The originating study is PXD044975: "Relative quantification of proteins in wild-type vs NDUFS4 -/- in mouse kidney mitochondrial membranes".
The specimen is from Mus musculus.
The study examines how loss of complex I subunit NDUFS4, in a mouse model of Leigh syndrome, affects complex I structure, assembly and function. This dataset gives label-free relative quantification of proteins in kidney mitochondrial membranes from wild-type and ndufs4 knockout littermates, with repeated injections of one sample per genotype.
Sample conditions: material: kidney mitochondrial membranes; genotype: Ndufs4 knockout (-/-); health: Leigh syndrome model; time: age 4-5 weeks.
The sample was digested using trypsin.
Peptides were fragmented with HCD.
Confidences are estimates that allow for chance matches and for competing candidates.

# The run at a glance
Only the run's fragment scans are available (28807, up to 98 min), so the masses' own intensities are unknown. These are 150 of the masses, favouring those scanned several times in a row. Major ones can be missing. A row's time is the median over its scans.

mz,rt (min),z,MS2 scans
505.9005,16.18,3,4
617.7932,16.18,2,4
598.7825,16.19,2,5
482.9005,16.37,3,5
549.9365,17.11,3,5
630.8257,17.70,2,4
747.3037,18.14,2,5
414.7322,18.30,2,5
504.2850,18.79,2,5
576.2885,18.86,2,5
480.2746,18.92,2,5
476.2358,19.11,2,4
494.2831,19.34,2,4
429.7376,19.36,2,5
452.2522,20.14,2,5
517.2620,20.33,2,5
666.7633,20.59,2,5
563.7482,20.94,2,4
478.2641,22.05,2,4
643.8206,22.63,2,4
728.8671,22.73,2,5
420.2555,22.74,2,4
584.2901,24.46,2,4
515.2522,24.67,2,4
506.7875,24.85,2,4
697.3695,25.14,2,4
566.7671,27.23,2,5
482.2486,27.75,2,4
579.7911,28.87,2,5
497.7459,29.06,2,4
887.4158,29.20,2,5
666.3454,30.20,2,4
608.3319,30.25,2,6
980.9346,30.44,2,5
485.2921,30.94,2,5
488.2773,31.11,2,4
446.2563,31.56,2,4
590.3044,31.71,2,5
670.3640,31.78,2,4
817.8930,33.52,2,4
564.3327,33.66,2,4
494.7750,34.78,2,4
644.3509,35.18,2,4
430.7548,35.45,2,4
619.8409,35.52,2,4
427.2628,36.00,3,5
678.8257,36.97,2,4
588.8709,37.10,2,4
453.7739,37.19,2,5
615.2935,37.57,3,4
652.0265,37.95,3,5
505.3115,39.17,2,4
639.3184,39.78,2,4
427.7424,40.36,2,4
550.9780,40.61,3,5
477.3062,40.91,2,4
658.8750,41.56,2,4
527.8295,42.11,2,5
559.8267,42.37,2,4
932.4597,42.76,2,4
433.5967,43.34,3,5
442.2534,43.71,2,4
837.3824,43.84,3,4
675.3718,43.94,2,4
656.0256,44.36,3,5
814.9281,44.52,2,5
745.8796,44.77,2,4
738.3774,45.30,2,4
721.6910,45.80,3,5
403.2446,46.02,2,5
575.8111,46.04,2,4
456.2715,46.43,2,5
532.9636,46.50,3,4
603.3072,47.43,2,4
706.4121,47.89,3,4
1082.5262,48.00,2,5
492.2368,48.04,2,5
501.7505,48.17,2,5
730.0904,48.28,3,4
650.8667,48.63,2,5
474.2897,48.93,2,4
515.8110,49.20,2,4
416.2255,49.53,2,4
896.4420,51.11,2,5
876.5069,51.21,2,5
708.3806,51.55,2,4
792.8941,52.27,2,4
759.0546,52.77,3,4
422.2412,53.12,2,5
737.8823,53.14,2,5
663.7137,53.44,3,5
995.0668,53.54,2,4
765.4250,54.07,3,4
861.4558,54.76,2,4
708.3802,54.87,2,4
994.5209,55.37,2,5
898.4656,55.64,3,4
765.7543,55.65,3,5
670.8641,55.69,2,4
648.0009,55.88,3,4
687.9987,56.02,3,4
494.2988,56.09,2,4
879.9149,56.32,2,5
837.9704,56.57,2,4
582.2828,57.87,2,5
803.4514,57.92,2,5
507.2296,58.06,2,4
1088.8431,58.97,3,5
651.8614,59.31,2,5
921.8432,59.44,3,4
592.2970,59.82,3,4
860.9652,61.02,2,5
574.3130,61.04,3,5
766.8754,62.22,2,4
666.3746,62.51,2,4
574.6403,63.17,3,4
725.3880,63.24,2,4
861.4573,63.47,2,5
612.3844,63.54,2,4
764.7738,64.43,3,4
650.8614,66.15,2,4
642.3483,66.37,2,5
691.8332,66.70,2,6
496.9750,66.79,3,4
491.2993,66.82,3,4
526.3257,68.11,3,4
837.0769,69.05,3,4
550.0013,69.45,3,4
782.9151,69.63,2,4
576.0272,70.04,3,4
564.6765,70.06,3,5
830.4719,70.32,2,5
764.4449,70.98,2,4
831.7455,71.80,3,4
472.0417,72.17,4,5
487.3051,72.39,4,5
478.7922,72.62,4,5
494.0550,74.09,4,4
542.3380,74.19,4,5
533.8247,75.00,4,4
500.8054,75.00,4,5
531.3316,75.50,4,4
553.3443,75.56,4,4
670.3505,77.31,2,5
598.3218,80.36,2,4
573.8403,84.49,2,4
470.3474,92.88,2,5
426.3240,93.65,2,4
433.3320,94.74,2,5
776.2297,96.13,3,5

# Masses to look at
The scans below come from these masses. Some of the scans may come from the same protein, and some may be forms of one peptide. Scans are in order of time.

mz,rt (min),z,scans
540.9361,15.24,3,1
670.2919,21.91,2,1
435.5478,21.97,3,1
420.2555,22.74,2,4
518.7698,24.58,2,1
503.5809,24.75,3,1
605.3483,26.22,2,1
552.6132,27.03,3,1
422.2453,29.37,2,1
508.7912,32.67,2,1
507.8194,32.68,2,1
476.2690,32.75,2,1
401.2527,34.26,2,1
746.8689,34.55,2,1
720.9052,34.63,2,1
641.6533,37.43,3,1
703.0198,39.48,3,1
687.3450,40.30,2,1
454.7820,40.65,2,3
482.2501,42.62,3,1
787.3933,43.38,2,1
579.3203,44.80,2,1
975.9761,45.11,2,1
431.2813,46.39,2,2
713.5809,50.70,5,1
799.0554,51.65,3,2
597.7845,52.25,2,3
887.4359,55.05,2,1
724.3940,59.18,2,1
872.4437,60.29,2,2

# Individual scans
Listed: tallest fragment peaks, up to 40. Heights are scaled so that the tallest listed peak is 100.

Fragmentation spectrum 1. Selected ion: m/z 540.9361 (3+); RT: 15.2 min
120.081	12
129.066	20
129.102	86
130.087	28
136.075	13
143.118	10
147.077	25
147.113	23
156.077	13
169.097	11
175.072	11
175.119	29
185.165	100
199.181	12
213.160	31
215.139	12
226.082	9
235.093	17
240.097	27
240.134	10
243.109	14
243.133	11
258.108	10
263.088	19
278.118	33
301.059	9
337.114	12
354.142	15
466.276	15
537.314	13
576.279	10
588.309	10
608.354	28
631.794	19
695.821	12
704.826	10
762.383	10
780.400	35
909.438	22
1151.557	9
Assignments: 147.11 (y1 +K), 466.28 (y3 +YR), 537.31 (y4 +A), 608.35 (y5 +A), 780.40 (y7 +GD), 909.44 (y8 +E), 576.28 (y10 2+ +NQ), 704.83 (y12 2+ +EQ), 213.16 (b2 +VL), 129.10 (y1-H2O), 130.09 (y1-NH3), 762.38 (y7-H2O), 631.79 (y11-NH3 2+), 695.82 (y12-H2O 2+), 185.17 (a2), 215.14 (internal LE-CO), 240.10 (internal EQ-H2O), 243.11 (internal QN), 243.13 (internal LE), 258.11 (internal EQ), 136.08 (immonium Y)
Best hit: VLEQNQEGDAAYRK (99%)
From: Methylglutaconyl-CoA hydratase, mitochondrial (Auh, Q9JLZ3)

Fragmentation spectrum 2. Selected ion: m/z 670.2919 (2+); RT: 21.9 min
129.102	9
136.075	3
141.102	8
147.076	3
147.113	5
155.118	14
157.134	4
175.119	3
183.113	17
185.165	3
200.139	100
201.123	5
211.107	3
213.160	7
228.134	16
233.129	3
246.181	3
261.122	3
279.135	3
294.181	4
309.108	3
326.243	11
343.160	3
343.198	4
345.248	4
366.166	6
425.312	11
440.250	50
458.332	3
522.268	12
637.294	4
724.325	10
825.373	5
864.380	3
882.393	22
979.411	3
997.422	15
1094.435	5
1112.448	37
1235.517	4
Assignments: 366.17 (y3 +PYS), 522.27 (y4 +R), 637.29 (y5 +D), 724.33 (y6 +S), 825.37 (y7 +T), 882.39 (y8 +G), 997.42 (y9 +D), 1112.45 (y10 +D), 228.13 (b2 +NI), 343.16 (b3 +D), 864.38 (y8-H2O), 979.41 (y9-H2O), 1094.44 (y10-H2O), 211.11 (b2-NH3), 200.14 (a2), 233.13 (internal PY-CO), 261.12 (internal PY), 136.08 (immonium Y)
Best hit: NIDDGTSDRPYS (99%)
From: Large ribosomal subunit protein eL27 (Rpl27, P61358)

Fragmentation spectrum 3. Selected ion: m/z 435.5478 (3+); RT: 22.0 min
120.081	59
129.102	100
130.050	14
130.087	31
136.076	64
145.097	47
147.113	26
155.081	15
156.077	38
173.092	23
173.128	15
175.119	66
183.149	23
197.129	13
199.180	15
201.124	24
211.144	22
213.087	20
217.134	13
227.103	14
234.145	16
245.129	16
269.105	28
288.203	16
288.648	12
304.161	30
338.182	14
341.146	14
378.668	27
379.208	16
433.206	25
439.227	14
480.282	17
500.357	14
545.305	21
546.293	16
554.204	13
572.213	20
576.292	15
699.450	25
Assignments: 147.11 (y1 +K), 234.15 (y2 +S), 480.28 (y4 +FV), 269.11 (b2 +MH), 572.21 (b5 +SSE), 129.10 (y1-H2O), 130.09 (y1-NH3), 554.20 (b5-H2O), 120.08 (immonium F)
Best hit: MHSSEVGPFVSK (90%)
From: Methylglutaconyl-CoA hydratase, mitochondrial (Auh, Q9JLZ3)

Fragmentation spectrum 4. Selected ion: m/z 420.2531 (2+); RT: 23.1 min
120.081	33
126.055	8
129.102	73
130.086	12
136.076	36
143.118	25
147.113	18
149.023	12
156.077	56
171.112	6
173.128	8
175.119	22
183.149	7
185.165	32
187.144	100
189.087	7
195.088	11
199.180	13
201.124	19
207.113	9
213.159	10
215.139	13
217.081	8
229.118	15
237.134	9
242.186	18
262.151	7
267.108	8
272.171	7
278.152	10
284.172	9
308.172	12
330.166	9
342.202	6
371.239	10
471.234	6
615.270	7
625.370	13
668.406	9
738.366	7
Assignments: 156.08 (y1 +H), 284.17 (y2 +K), 625.37 (y5 +DIL), 215.14 (b2 +TL), 330.17 (b3 +D), 187.14 (a2), 342.20 (internal LDI)
Best hit: TLDILKH (85%)
From: Cytoplasmic dynein 1 heavy chain 1 (Dync1h1, Q9JHU4) (or a close relative)

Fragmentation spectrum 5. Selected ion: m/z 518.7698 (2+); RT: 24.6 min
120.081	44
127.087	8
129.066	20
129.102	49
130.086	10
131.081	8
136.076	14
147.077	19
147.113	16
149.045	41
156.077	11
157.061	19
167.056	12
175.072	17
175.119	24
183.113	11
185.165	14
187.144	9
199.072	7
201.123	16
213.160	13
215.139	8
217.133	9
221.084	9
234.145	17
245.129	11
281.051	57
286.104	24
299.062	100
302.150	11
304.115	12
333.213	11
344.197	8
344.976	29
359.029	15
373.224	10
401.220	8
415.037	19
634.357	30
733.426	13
Relative to scan 3, the neutral mass is about 268.10 Da lighter. The peaks in common include scan 3's y1 and y2. Moved by the same mass: that scan's b5 to 304.12 (b3 here).
Assignments: 147.11 (y1 +K), 234.15 (y2 +S), 333.21 (y3 +V), 634.36 (y6 +GPF), 733.43 (y7 +V), 175.07 (b2 +SS), 304.12 (b3 +E), 129.10 (y1-H2O), 130.09 (y1-NH3), 157.06 (b2-H2O), 286.10 (b3-H2O), 147.08 (a2), 302.15 (internal GPF), 344.20 (internal PFV), 401.22 (internal VGPF), 120.08 (immonium F)
Best hit: SSEVGPFVSK (99%)
From: Methylglutaconyl-CoA hydratase, mitochondrial (Auh, Q9JLZ3)

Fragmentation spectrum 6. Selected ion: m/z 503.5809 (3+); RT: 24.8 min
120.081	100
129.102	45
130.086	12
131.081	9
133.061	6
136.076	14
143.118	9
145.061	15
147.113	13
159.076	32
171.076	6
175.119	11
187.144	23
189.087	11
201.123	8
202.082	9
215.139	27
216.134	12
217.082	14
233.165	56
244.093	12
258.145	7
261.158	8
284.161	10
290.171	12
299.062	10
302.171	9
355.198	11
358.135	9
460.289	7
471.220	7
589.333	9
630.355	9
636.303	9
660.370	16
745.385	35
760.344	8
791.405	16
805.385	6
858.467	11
Assignments: 147.11 (y1 +K), 636.30 (y5), 145.06 (b2 +SG), 202.08 (b3 +G), 760.34 (b8), 129.10 (y1-H2O), 130.09 (y1-NH3)
Best hit: SGGLSKDDIENM[+15.9949]VK (85%)
From: Stress-70 protein, mitochondrial (Hspa9, P38647)

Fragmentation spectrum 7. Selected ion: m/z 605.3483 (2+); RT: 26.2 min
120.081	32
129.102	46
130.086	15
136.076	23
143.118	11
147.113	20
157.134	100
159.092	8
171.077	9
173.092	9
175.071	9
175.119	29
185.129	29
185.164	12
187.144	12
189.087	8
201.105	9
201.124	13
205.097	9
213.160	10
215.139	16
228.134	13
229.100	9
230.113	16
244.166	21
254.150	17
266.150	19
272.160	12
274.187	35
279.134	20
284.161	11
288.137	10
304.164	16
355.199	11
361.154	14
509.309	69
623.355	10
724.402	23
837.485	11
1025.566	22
Assignments: 147.11 (y1 +K), 244.17 (y2 +P), 509.31 (y5 +PPA), 623.36 (y6 +N), 724.40 (y7 +T), 837.49 (y8 +L), 1025.57 (y10 +ST), 185.13 (b2 +AI), 272.16 (b3 +S), 129.10 (y1-H2O), 130.09 (y1-NH3), 254.15 (b3-H2O), 355.20 (b4-H2O), 157.13 (a2), 171.08 (internal ST-H2O), 187.14 (internal TL-CO), 189.09 (internal ST), 201.12 (internal IS), 215.14 (internal TL), 266.15 (internal PPA)
Best hit: AISTLTNPPAPK (99%)
From: Chloride channel protein ClC-Kb (Clcnkb, Q9WUB6)

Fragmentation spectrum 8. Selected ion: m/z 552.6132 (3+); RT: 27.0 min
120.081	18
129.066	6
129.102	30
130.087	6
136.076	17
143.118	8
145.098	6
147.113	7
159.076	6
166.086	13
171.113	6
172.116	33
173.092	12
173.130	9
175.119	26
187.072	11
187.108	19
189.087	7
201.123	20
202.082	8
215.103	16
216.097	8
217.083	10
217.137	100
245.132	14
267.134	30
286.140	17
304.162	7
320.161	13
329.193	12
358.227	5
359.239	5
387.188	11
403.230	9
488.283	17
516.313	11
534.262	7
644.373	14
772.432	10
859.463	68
Assignments: 175.12 (y1 +R), 359.24 (y3 +AI), 488.28 (y4 +E), 358.23 (y6 2+ +VK), 217.08 (b2 +DT), 189.09 (a2)
Best hit: DTLHETEDVKEAIR (85%)
From: Cytochrome b-c1 complex subunit 7 (Uqcrb, Q9D855)

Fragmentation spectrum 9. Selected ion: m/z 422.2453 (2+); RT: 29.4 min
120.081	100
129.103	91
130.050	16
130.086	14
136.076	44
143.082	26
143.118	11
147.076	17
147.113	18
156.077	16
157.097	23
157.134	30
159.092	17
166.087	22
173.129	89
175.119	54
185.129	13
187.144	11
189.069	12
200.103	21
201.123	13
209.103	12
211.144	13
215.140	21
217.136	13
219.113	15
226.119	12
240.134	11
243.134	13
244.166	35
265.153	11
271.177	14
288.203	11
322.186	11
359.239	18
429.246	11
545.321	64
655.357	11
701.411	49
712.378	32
Assignments: 175.12 (y1 +R), 359.24 (y3 +LA), 545.32 (y4 +W), 701.41 (y6 +GV), 143.08 (b2 +AA), 200.10 (b3 +G), 159.09 (immonium W)
Best hit: AAGVWLAR (95%)
From: Mitochondrial import receptor subunit TOM6 homolog (Tomm6, Q9CQN3)

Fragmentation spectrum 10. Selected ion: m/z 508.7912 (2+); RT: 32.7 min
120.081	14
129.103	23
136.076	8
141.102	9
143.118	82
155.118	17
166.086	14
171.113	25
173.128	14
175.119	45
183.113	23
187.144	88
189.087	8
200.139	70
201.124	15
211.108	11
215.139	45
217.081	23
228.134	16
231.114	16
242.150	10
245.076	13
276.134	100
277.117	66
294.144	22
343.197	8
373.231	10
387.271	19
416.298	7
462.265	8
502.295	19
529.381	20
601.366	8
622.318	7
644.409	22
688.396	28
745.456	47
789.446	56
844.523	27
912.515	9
Assignments: 175.12 (y1 +R), 387.27 (y3 +LV), 502.30 (y4 +D), 601.37 (y5 +V), 688.40 (y6 +S), 789.45 (y7 +T), 228.13 (b2 +NL), 211.11 (b2-NH3), 200.14 (a2)
Best hit: NLTSVDLVR (99%)
From: Peroxisomal acyl-coenzyme A oxidase 1 (Acox1, Q9R0H0)

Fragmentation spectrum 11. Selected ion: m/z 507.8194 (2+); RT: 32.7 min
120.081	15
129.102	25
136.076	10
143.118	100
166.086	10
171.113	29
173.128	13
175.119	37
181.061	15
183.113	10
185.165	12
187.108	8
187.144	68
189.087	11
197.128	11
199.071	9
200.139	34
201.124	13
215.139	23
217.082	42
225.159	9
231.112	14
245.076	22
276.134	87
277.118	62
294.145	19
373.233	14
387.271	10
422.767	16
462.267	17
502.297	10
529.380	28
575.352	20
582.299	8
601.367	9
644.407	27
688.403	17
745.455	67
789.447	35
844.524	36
Assignments: 175.12 (y1 +R), 529.38 (y4 +LIK), 644.41 (y5 +D), 745.46 (y6 +T), 373.23 (y6 2+), 844.52 (y7 +V), 422.77 (y7 2+), 171.11 (b2 +GI), 143.12 (a2)
Best hit: GIVTDLIKR (99%)
From: Stress-70 protein, mitochondrial (Hspa9, P38647)

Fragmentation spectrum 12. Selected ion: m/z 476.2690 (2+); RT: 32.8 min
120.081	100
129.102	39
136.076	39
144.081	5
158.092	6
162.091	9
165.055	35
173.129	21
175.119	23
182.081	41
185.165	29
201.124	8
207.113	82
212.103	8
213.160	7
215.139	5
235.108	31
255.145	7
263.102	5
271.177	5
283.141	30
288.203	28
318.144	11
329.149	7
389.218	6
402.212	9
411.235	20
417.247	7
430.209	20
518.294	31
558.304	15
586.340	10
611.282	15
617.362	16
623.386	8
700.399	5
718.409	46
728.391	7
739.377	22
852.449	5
Assignments: 182.08 (y1 +Y), 329.15 (y2 +F), 611.28 (y6), 739.38 (y7 +K), 213.16 (b2 +VL), 623.39 (b7), 185.17 (a2), 212.10 (internal PGG), 283.14 (internal PGGA), 430.21 (internal PGGAF), 120.08 (immonium F), 136.08 (immonium Y)
Best hit: VLKPGGAFY (99%)
From: UbiE1 (Tmt1a, Q1XG79)

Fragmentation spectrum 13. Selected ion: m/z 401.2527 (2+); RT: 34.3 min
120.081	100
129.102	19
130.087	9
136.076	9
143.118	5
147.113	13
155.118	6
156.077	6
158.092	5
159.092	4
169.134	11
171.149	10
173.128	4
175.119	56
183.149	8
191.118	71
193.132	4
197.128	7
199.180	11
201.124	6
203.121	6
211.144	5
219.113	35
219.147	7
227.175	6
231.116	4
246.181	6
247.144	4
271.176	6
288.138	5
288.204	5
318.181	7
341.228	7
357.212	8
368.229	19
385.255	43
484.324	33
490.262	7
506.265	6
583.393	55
Assignments: 175.12 (y1 +R), 288.20 (y2 +I), 385.26 (y3 +P), 484.32 (y4 +V), 583.39 (y5 +V), 219.11 (b2 +AF), 318.18 (b3 +V), 158.09 (y1-NH3), 271.18 (y2-NH3), 368.23 (y3-NH3), 191.12 (a2), 169.13 (internal VP-CO), 183.15 (internal PI-CO), 197.13 (internal VP), 211.14 (internal PI), 219.15 (internal FV-CO), 247.14 (internal FV), 120.08 (immonium F)
Best hit: AFVVPIR (98%)
From: Peroxisomal acyl-coenzyme A oxidase 1 (Acox1, Q9R0H0)

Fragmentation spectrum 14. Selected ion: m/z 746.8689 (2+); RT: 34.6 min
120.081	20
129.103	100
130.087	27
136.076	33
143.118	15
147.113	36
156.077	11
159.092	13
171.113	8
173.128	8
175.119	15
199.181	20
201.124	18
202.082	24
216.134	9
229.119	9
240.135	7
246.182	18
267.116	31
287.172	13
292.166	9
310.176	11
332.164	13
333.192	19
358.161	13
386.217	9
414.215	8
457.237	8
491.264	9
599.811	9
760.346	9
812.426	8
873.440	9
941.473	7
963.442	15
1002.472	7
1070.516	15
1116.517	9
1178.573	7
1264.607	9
Against scan 6, this peptide measures about 16.00 Da lighter. Shared peaks include that scan's b3, b8 and y1.
Assignments: 147.11 (y1 +K), 246.18 (y2 +V), 491.26 (y4 +NM), 963.44 (y8), 1178.57 (y10 +SK), 202.08 (b3 +SGG), 760.35 (b8), 1002.47 (b10 +IE), 1116.52 (b11 +N), 129.10 (y1-H2O), 130.09 (y1-NH3), 358.16 (internal DIE)
Best hit: SGGLSKDDIENMVK (99%)
From: Stress-70 protein, mitochondrial (Hspa9, P38647)

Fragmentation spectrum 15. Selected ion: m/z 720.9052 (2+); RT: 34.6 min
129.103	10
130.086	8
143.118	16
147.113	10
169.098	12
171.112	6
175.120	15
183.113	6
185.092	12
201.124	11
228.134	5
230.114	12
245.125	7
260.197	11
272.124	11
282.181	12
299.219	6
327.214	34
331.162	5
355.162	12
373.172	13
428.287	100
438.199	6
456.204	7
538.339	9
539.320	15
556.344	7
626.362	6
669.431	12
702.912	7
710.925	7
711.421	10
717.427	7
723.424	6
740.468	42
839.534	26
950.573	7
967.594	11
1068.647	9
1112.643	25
Assignments: 147.11 (y1 +K), 260.20 (y2 +L), 428.29 (y4 +PA), 556.34 (y5 +Q), 669.43 (y6 +L), 740.47 (y7 +A), 839.53 (y8 +V), 967.59 (y9 +Q), 1068.65 (y10 +T), 272.12 (b3 +GDV), 373.17 (b4 +T), 129.10 (y1-H2O), 130.09 (y1-NH3), 539.32 (y5-NH3), 950.57 (y9-NH3), 355.16 (b4-H2O), 143.12 (internal VA-CO), 169.10 (internal PA), 171.11 (internal VA), 183.11 (internal VT-H2O), 201.12 (internal VT), 228.13 (internal QV), 230.11 (internal TQ), 282.18 (internal PAL), 331.16 (internal TTQ)
Best hit: GDVTTQVALQPALK (99%)
From: Superoxide dismutase [Mn], mitochondrial (Sod2, P09671)

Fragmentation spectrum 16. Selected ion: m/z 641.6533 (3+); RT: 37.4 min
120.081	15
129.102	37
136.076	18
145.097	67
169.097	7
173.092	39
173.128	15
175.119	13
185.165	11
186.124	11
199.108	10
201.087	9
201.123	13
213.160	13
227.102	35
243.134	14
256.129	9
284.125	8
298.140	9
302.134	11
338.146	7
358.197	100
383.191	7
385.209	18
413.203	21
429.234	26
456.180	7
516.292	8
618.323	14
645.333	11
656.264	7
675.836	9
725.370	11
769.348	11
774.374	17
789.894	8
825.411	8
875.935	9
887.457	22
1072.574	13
Assignments: 175.12 (y1 +R), 516.29 (y4 +NLN), 645.33 (y5 +E), 774.37 (y6 +E), 887.46 (y7 +L), 1072.57 (y9 +GK), 618.32 (y10 2+ +Y), 675.84 (y11 2+ +D), 725.37 (y12 2+ +V), 789.89 (y13 2+ +E), 825.41 (y14 2+ +A), 875.94 (y15 2+ +T), 173.09 (b2 +TA), 256.13 (b3-H2O), 145.10 (a2), 284.13 (internal TAE-H2O), 302.13 (internal TAE), 136.08 (immonium Y)
Best hit: TATAEVDYGKLEENLNR (99%)
From: 4-hydroxy-2-oxoglutarate aldolase, mitochondrial (Hoga1, Q9DCU9)

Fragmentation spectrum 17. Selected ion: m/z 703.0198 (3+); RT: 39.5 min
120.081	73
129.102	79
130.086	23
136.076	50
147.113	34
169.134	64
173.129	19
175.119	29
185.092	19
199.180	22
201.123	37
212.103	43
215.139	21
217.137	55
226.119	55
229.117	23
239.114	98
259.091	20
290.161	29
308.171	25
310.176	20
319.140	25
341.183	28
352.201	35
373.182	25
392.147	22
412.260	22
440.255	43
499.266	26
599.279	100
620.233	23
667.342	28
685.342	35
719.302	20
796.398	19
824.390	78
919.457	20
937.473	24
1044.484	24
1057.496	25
Assignments: 147.11 (y1 +K), 310.18 (y2 +Y), 667.34 (y5 +TQQ), 1057.50 (y8 +DFQ), 373.18 (b3 +RSE), 599.28 (b5 +PE), 824.39 (b7 +PQ), 937.47 (b8 +I), 129.10 (y1-H2O), 130.09 (y1-NH3), 919.46 (b8-H2O), 796.40 (a7), 120.08 (immonium F), 136.08 (immonium Y)
Best hit: RSEPEPQILDFQTQQYK (99%)
From: Peroxisomal acyl-coenzyme A oxidase 1 (Acox1, Q9R0H0)

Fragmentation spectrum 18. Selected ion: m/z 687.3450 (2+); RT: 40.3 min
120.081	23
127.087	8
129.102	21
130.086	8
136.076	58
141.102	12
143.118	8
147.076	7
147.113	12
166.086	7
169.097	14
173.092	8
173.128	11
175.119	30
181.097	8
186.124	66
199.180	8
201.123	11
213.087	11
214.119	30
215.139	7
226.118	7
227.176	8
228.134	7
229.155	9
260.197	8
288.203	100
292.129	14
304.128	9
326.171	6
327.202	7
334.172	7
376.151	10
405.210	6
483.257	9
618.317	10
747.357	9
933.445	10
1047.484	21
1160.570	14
Assignments: 175.12 (y1 +R), 405.21 (y3 +TE), 618.32 (y5 +NV), 747.36 (y6 +E), 933.45 (y7 +W), 1047.48 (y8 +N), 1160.57 (y9 +I), 214.12 (b2 +NV), 327.20 (b3 +I), 186.12 (a2)
Best hit: NVINWENVTER (99%)
From: Superoxide dismutase [Mn], mitochondrial (Sod2, P09671)

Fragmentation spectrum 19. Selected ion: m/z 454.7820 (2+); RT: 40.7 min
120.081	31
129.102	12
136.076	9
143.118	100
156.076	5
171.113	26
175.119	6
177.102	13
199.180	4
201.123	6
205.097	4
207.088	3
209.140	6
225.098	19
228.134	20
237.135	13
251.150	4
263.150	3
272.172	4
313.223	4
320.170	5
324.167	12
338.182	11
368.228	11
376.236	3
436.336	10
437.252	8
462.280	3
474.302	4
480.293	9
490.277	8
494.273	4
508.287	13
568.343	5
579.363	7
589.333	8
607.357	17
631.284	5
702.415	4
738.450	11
Assignments: 368.23 (y3 +HVL), 568.34 (y5 +IS), 738.45 (y7 +GL), 171.11 (b2 +AV), 228.13 (b3 +G), 437.25 (y4-H2O), 143.12 (a2), 201.12 (internal IS), 207.09 (internal SH-H2O), 209.14 (internal HV-CO), 225.10 (internal SH), 237.14 (internal HV), 320.17 (internal ISH-H2O), 324.17 (internal SHV), 338.18 (internal ISH)
Best hit: AVGLISHVL (95%)
From: Methylglutaconyl-CoA hydratase, mitochondrial (Auh, Q9JLZ3)

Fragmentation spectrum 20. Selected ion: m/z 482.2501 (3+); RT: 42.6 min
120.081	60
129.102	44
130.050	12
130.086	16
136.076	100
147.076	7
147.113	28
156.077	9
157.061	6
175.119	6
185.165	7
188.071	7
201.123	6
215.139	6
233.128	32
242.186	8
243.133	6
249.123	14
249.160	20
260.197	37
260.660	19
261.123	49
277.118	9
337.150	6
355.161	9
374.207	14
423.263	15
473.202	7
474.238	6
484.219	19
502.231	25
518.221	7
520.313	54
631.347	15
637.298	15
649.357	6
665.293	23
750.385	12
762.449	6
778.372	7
Assignments: 147.11 (y1 +K), 260.20 (y2 +L), 423.26 (y3 +Y), 520.31 (y4 +P), 260.66 (y4 2+), 649.36 (y5 +E), 129.10 (y1-H2O), 130.09 (y1-NH3), 242.19 (y2-H2O), 631.35 (y5-H2O), 355.16 (b3-H2O), 502.23 (b4-H2O), 665.29 (b5-H2O), 778.37 (b6-H2O), 215.14 (internal LE-CO), 233.13 (internal PY-CO), 243.13 (internal LE), 261.12 (internal PY), 374.21 (internal PYL), 120.08 (immonium F), 136.08 (immonium Y)
Best hit: EDKFYLEPYLK (99%)
From: Cytochrome b-c1 complex subunit 7 (Uqcrb, Q9D855)

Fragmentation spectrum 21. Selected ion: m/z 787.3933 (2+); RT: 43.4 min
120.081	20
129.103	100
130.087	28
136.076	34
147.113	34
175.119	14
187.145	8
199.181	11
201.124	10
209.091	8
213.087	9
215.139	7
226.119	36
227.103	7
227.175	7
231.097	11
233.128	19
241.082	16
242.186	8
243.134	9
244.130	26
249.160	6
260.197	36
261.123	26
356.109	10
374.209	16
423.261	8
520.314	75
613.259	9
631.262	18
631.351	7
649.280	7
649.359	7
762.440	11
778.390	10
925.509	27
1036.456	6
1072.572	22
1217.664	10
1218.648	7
Relative to scan 20, the neutral mass is about 129.04 Da heavier. Shared peaks include scan 20's y1, y2, y3, y4 and y5.
Assignments: 147.11 (y1 +K), 260.20 (y2 +L), 423.26 (y3 +Y), 520.31 (y4 +P), 649.36 (y5 +E), 762.44 (y6 +L), 925.51 (y7 +Y), 1072.57 (y8 +F), 649.28 (b5), 129.10 (y1-H2O), 130.09 (y1-NH3), 242.19 (y2-H2O), 631.35 (y5-H2O), 241.08 (b2-H2O), 356.11 (b3-H2O), 1036.46 (b8-H2O), 231.10 (a2), 778.39 (precursor-H2O 2+), 209.09 (internal EP-H2O), 215.14 (internal LE-CO), 227.10 (internal EP), 233.13 (internal PY-CO), 243.13 (internal LE), 244.13 (internal DK), 261.12 (internal PY), 374.21 (internal PYL), 120.08 (immonium F), 136.08 (immonium Y)
Best hit: EEDKFYLEPYLK (99%)
From: Cytochrome b-c1 complex subunit 7 (Uqcrb, Q9D855)

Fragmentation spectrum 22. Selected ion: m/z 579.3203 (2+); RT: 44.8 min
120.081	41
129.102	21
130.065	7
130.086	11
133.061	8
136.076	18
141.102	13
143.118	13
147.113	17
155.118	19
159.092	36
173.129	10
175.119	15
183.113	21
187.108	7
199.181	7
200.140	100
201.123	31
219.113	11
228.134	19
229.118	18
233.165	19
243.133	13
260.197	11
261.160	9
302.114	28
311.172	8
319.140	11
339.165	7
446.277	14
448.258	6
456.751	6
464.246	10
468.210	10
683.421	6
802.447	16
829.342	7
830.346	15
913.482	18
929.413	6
Assignments: 147.11 (y1 +K), 260.20 (y2 +L), 446.28 (y3 +W), 802.45 (y7), 228.13 (b2 +NI), 129.10 (y1-H2O), 130.09 (y1-NH3), 913.48 (y8-NH3), 456.75 (y8-H2O 2+), 339.17 (b3-NH3), 200.14 (a2), 159.09 (immonium W)
Best hit: NIQGGLEWLK (99%)
From: Chloride channel protein ClC-Kb (Clcnkb, Q9WUB6)

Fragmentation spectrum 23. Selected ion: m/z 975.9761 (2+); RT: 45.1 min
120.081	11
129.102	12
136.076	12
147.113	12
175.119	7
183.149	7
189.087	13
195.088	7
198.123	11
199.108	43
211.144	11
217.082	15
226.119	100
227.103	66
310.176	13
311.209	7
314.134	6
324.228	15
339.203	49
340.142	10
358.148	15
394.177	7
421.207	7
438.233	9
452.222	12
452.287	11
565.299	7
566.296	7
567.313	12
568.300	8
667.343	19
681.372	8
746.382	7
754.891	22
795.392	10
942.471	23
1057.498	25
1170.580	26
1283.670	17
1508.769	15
Relative to scan 17, the neutral mass is about 156.10 Da lighter. Recurring here: that scan's y1, y2, y5 and y8. Moved by the same mass: that scan's b3 to 217.08 (b2 here).
Assignments: 147.11 (y1 +K), 310.18 (y2 +Y), 438.23 (y3 +Q), 566.30 (y4 +Q), 667.34 (y5 +T), 795.39 (y6 +Q), 942.47 (y7 +F), 1057.50 (y8 +D), 1170.58 (y9 +L), 1283.67 (y10 +I), 1508.77 (y12 +PQ), 754.89 (y12 2+), 217.08 (b2 +SE), 314.13 (b3 +P), 129.10 (y1-H2O), 421.21 (y3-NH3), 746.38 (y12-NH3 2+), 189.09 (a2), 339.20 (internal PQI), 452.29 (internal PQIL), 565.30 (internal PEPQI), 567.31 (internal PQILD), 120.08 (immonium F), 136.08 (immonium Y)
Best hit: SEPEPQILDFQTQQYK (99%)
From: Peroxisomal acyl-coenzyme A oxidase 1 (Acox1, Q9R0H0)

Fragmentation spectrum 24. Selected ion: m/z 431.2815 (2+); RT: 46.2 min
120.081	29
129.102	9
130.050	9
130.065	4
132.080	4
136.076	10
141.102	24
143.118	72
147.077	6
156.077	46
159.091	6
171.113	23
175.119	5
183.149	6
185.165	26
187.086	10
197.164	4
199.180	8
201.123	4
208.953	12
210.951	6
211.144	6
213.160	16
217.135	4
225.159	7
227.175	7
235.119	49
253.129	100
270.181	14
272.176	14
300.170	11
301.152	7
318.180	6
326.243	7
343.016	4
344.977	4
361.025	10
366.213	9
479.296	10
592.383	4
Assignments: 479.30 (y4), 592.38 (y5 +L), 171.11 (b2 +AV), 270.18 (b3 +V), 227.18 (y2-H2O), 143.12 (a2)
Best hit: AVVLHPLL (90%)
From: Pleiotropic regulator 1 (Plrg1, Q922V4)

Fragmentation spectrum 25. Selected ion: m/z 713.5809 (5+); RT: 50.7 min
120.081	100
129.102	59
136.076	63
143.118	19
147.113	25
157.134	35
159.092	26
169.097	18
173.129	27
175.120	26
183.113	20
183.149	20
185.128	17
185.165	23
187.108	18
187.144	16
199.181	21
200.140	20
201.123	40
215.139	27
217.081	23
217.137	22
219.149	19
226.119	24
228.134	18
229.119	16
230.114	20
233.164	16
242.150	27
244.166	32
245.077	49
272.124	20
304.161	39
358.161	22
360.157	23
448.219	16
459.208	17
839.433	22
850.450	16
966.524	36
Assignments: -
Best hit: unidentified

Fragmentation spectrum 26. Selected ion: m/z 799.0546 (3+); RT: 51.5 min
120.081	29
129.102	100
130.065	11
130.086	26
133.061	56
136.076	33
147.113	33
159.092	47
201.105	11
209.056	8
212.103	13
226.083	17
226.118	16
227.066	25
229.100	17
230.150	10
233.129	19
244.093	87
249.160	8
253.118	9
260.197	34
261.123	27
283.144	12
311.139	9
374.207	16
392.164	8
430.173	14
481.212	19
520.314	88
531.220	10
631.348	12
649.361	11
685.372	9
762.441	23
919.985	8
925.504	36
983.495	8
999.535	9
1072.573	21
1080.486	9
Relative to scan 21, the neutral mass is about 821.37 Da heavier. The peaks in common include that scan's y1, y2, y4, y5, y6, y7 and y8.
Assignments: 147.11 (y1 +K), 260.20 (y2 +L), 520.31 (y4 +PY), 649.36 (y5 +E), 762.44 (y6 +L), 925.50 (y7 +Y), 1072.57 (y8 +F), 983.50 (y15 2+), 244.09 (b2 +DQ), 430.17 (b3 +W), 531.22 (b4 +T), 129.10 (y1-H2O), 130.09 (y1-NH3), 631.35 (y5-H2O), 226.08 (b2-H2O), 227.07 (b2-NH3), 230.15 (internal TK), 233.13 (internal PY-CO), 261.12 (internal PY), 283.14 (internal FY-CO), 311.14 (internal FY), 374.21 (internal PYL), 120.08 (immonium F), 136.08 (immonium Y), 159.09 (immonium W)
Best hit: DQWTKYEEDKFYLEPYLK (99%)
From: Cytochrome b-c1 complex subunit 7 (Uqcrb, Q9D855)

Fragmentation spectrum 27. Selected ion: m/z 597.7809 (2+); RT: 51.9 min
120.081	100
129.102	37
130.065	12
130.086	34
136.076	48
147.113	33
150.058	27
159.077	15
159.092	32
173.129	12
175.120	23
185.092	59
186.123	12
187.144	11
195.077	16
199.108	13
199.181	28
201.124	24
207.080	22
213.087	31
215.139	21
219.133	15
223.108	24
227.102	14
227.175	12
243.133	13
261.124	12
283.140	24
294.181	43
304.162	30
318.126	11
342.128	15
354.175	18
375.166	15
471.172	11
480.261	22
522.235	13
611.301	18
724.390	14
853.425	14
Assignments: 147.11 (y1 +K), 294.18 (y2 +F), 480.26 (y3 +W), 611.30 (y4 +M), 724.39 (y5 +I), 853.43 (y6 +E), 213.09 (b2 +DP), 342.13 (b3 +E), 471.17 (b4 +E), 129.10 (y1-H2O), 130.09 (y1-NH3), 195.08 (b2-H2O), 185.09 (a2), 199.11 (internal PE-CO), 215.14 (internal EI-CO), 227.10 (internal PE), 243.13 (internal EI), 318.13 (internal MW), 120.08 (immonium F), 159.09 (immonium W)
Best hit: DPEEIMWFK (99%)
From: Peroxisomal acyl-coenzyme A oxidase 1 (Acox1, Q9R0H0)

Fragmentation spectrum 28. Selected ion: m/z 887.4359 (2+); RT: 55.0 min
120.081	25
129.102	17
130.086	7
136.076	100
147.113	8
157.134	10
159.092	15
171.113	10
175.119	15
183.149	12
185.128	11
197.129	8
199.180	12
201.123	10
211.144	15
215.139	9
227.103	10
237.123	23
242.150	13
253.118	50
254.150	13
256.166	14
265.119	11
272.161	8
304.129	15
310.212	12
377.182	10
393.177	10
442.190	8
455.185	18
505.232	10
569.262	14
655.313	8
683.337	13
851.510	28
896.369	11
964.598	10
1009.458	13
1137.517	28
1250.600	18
Assignments: 253.12 (y2 +YA), 455.19 (b3 +WMH), 896.37 (b7), 1009.46 (b8 +L), 505.23 (b8 2+), 1137.52 (b9 +Q), 569.26 (b9 2+), 1250.60 (b10 +I), 393.18 (y4-H2O), 171.11 (internal IG), 237.12 (internal TY-CO), 242.15 (internal LQ), 254.15 (internal IGT-H2O), 265.12 (internal TY), 272.16 (internal IGT), 683.34 (internal PSQELQ), 136.08 (immonium Y), 159.09 (immonium W)
Best hit: WMHPSQELQIIGTYA (90%)
From: Peroxisomal acyl-coenzyme A oxidase 1 (Acox1, Q9R0H0)

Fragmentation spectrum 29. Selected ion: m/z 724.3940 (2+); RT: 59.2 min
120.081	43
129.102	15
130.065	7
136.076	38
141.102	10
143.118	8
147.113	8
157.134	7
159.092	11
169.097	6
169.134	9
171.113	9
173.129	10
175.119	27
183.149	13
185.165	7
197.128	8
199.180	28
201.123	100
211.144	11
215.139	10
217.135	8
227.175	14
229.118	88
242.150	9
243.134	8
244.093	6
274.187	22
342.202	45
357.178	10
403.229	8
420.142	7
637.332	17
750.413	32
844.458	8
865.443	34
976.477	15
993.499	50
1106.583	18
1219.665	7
Assignments: 175.12 (y1 +R), 274.19 (y2 +V), 403.23 (y3 +E), 637.33 (y5 +SF), 750.41 (y6 +L), 865.44 (y7 +D), 993.50 (y8 +Q), 1106.58 (y9 +I), 1219.67 (y10 +L), 229.12 (b2 +DI), 342.20 (b3 +L), 976.48 (y8-NH3), 201.12 (a2), 199.18 (internal IL-CO), 227.18 (internal IL), 242.15 (internal IQ), 244.09 (internal QD), 357.18 (internal IQD), 120.08 (immonium F)
Best hit: DILIQDLSFEVR (99%)
From: ATP-binding cassette sub-family D member 3 (Abcd3, P55096)

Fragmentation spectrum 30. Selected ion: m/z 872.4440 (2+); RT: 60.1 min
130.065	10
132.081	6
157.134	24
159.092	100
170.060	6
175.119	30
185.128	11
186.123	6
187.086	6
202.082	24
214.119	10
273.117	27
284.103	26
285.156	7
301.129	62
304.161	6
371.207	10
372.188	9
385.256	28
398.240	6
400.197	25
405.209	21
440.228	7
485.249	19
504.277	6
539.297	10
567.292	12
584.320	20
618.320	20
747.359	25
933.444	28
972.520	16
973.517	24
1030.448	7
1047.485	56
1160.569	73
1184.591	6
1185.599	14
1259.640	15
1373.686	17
Relative to scan 18, this peptide measures about 370.20 Da heavier. The peaks in common include scan 18's y1, y3, y5, y6, y7, y8 and y9. Moved by the same mass: scan 18's b2 to 584.32 (b5 here).
Assignments: 175.12 (y1 +R), 304.16 (y2 +E), 405.21 (y3 +T), 504.28 (y4 +V), 618.32 (y5 +N), 747.36 (y6 +E), 933.44 (y7 +W), 1047.49 (y8 +N), 1160.57 (y9 +I), 1259.64 (y10 +V), 1373.69 (y11 +N), 185.13 (b2 +AI), 371.21 (b3 +W), 485.25 (b4 +N), 584.32 (b5 +V), 567.29 (b5-NH3), 157.13 (a2), 186.12 (internal NV-CO), 214.12 (internal NV), 301.13 (internal WN), 400.20 (internal WNV), 159.09 (immonium W)
Best hit: AIWNVINWENVTER (99%)
From: Superoxide dismutase [Mn], mitochondrial (Sod2, P09671)
Probably co-isolated: NSAVWPDPEVFDPLR (2+, m/z 871.43): 202.08 (b2), 372.19 (b4), 385.26 (y3), 972.52 (y8), 1184.59 (y10)

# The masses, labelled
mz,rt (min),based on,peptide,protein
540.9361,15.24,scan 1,VLEQNQEGDAAYRK,Auh
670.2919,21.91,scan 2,NIDDGTSDRPYS,Rpl27
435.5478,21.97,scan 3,MHSSEVGPFVSK,Auh
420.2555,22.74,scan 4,TLDILKH,Dync1h1 (or a close relative)
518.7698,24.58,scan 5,SSEVGPFVSK,Auh
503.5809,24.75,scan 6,SGGLSKDDIENM[+15.9949]VK,Hspa9
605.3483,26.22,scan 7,AISTLTNPPAPK,Clcnkb
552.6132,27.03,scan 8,DTLHETEDVKEAIR,Uqcrb
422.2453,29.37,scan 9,AAGVWLAR,Tomm6
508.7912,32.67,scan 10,NLTSVDLVR,Acox1
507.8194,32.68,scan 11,GIVTDLIKR,Hspa9
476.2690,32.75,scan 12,VLKPGGAFY,Tmt1a
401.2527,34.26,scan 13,AFVVPIR,Acox1
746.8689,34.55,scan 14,SGGLSKDDIENMVK,Hspa9
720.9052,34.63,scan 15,GDVTTQVALQPALK,Sod2
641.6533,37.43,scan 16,TATAEVDYGKLEENLNR,Hoga1
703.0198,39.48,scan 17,RSEPEPQILDFQTQQYK,Acox1
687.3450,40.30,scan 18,NVINWENVTER,Sod2
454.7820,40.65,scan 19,AVGLISHVL,Auh
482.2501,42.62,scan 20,EDKFYLEPYLK,Uqcrb
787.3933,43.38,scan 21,EEDKFYLEPYLK,Uqcrb
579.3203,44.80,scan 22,NIQGGLEWLK,Clcnkb
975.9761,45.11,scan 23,SEPEPQILDFQTQQYK,Acox1
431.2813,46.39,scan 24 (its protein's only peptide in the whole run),AVVLHPLL,Plrg1 (rests on one peptide)
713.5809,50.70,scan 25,unassigned,-
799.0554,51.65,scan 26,DQWTKYEEDKFYLEPYLK,Uqcrb
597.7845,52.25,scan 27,DPEEIMWFK,Acox1
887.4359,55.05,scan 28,WMHPSQELQIIGTYA,Acox1
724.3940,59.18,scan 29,DILIQDLSFEVR,Abcd3
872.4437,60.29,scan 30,AIWNVINWENVTER,Sod2

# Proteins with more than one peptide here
- Scans 1, 3, 5 and 19: 4 peptides of Methylglutaconyl-CoA hydratase, mitochondrial (Auh, Q9JLZ3). These scans cover residues 124-135 and 225-245 of its 314 residues.
- Scans 6, 11 and 14: 2 peptides of Stress-70 protein, mitochondrial (Hspa9, P38647). These scans cover residues 353-361 and 550-563 of its 679 residues.
- Scans 7 and 22: 2 peptides of Chloride channel protein ClC-Kb (Clcnkb, Q9WUB6). These scans cover residues 31-40 and 676-687 of its 687 residues.
- Scans 8, 20, 21 and 26: 4 peptides of Cytochrome b-c1 complex subunit 7 (Uqcrb, Q9D855). These scans cover residues 36-49 and 79-96 of its 111 residues.
- Scans 10, 13, 17, 23, 27 and 28: 6 peptides of Peroxisomal acyl-coenzyme A oxidase 1 (Acox1, Q9R0H0). These scans cover residues 81-89, 123-137, 204-210, 314-330 and 517-525 of its 661 residues.
- Scans 15, 18 and 30: 3 peptides of Superoxide dismutase [Mn], mitochondrial (Sod2, P09671). These scans cover residues 76-89 and 203-216 of its 222 residues.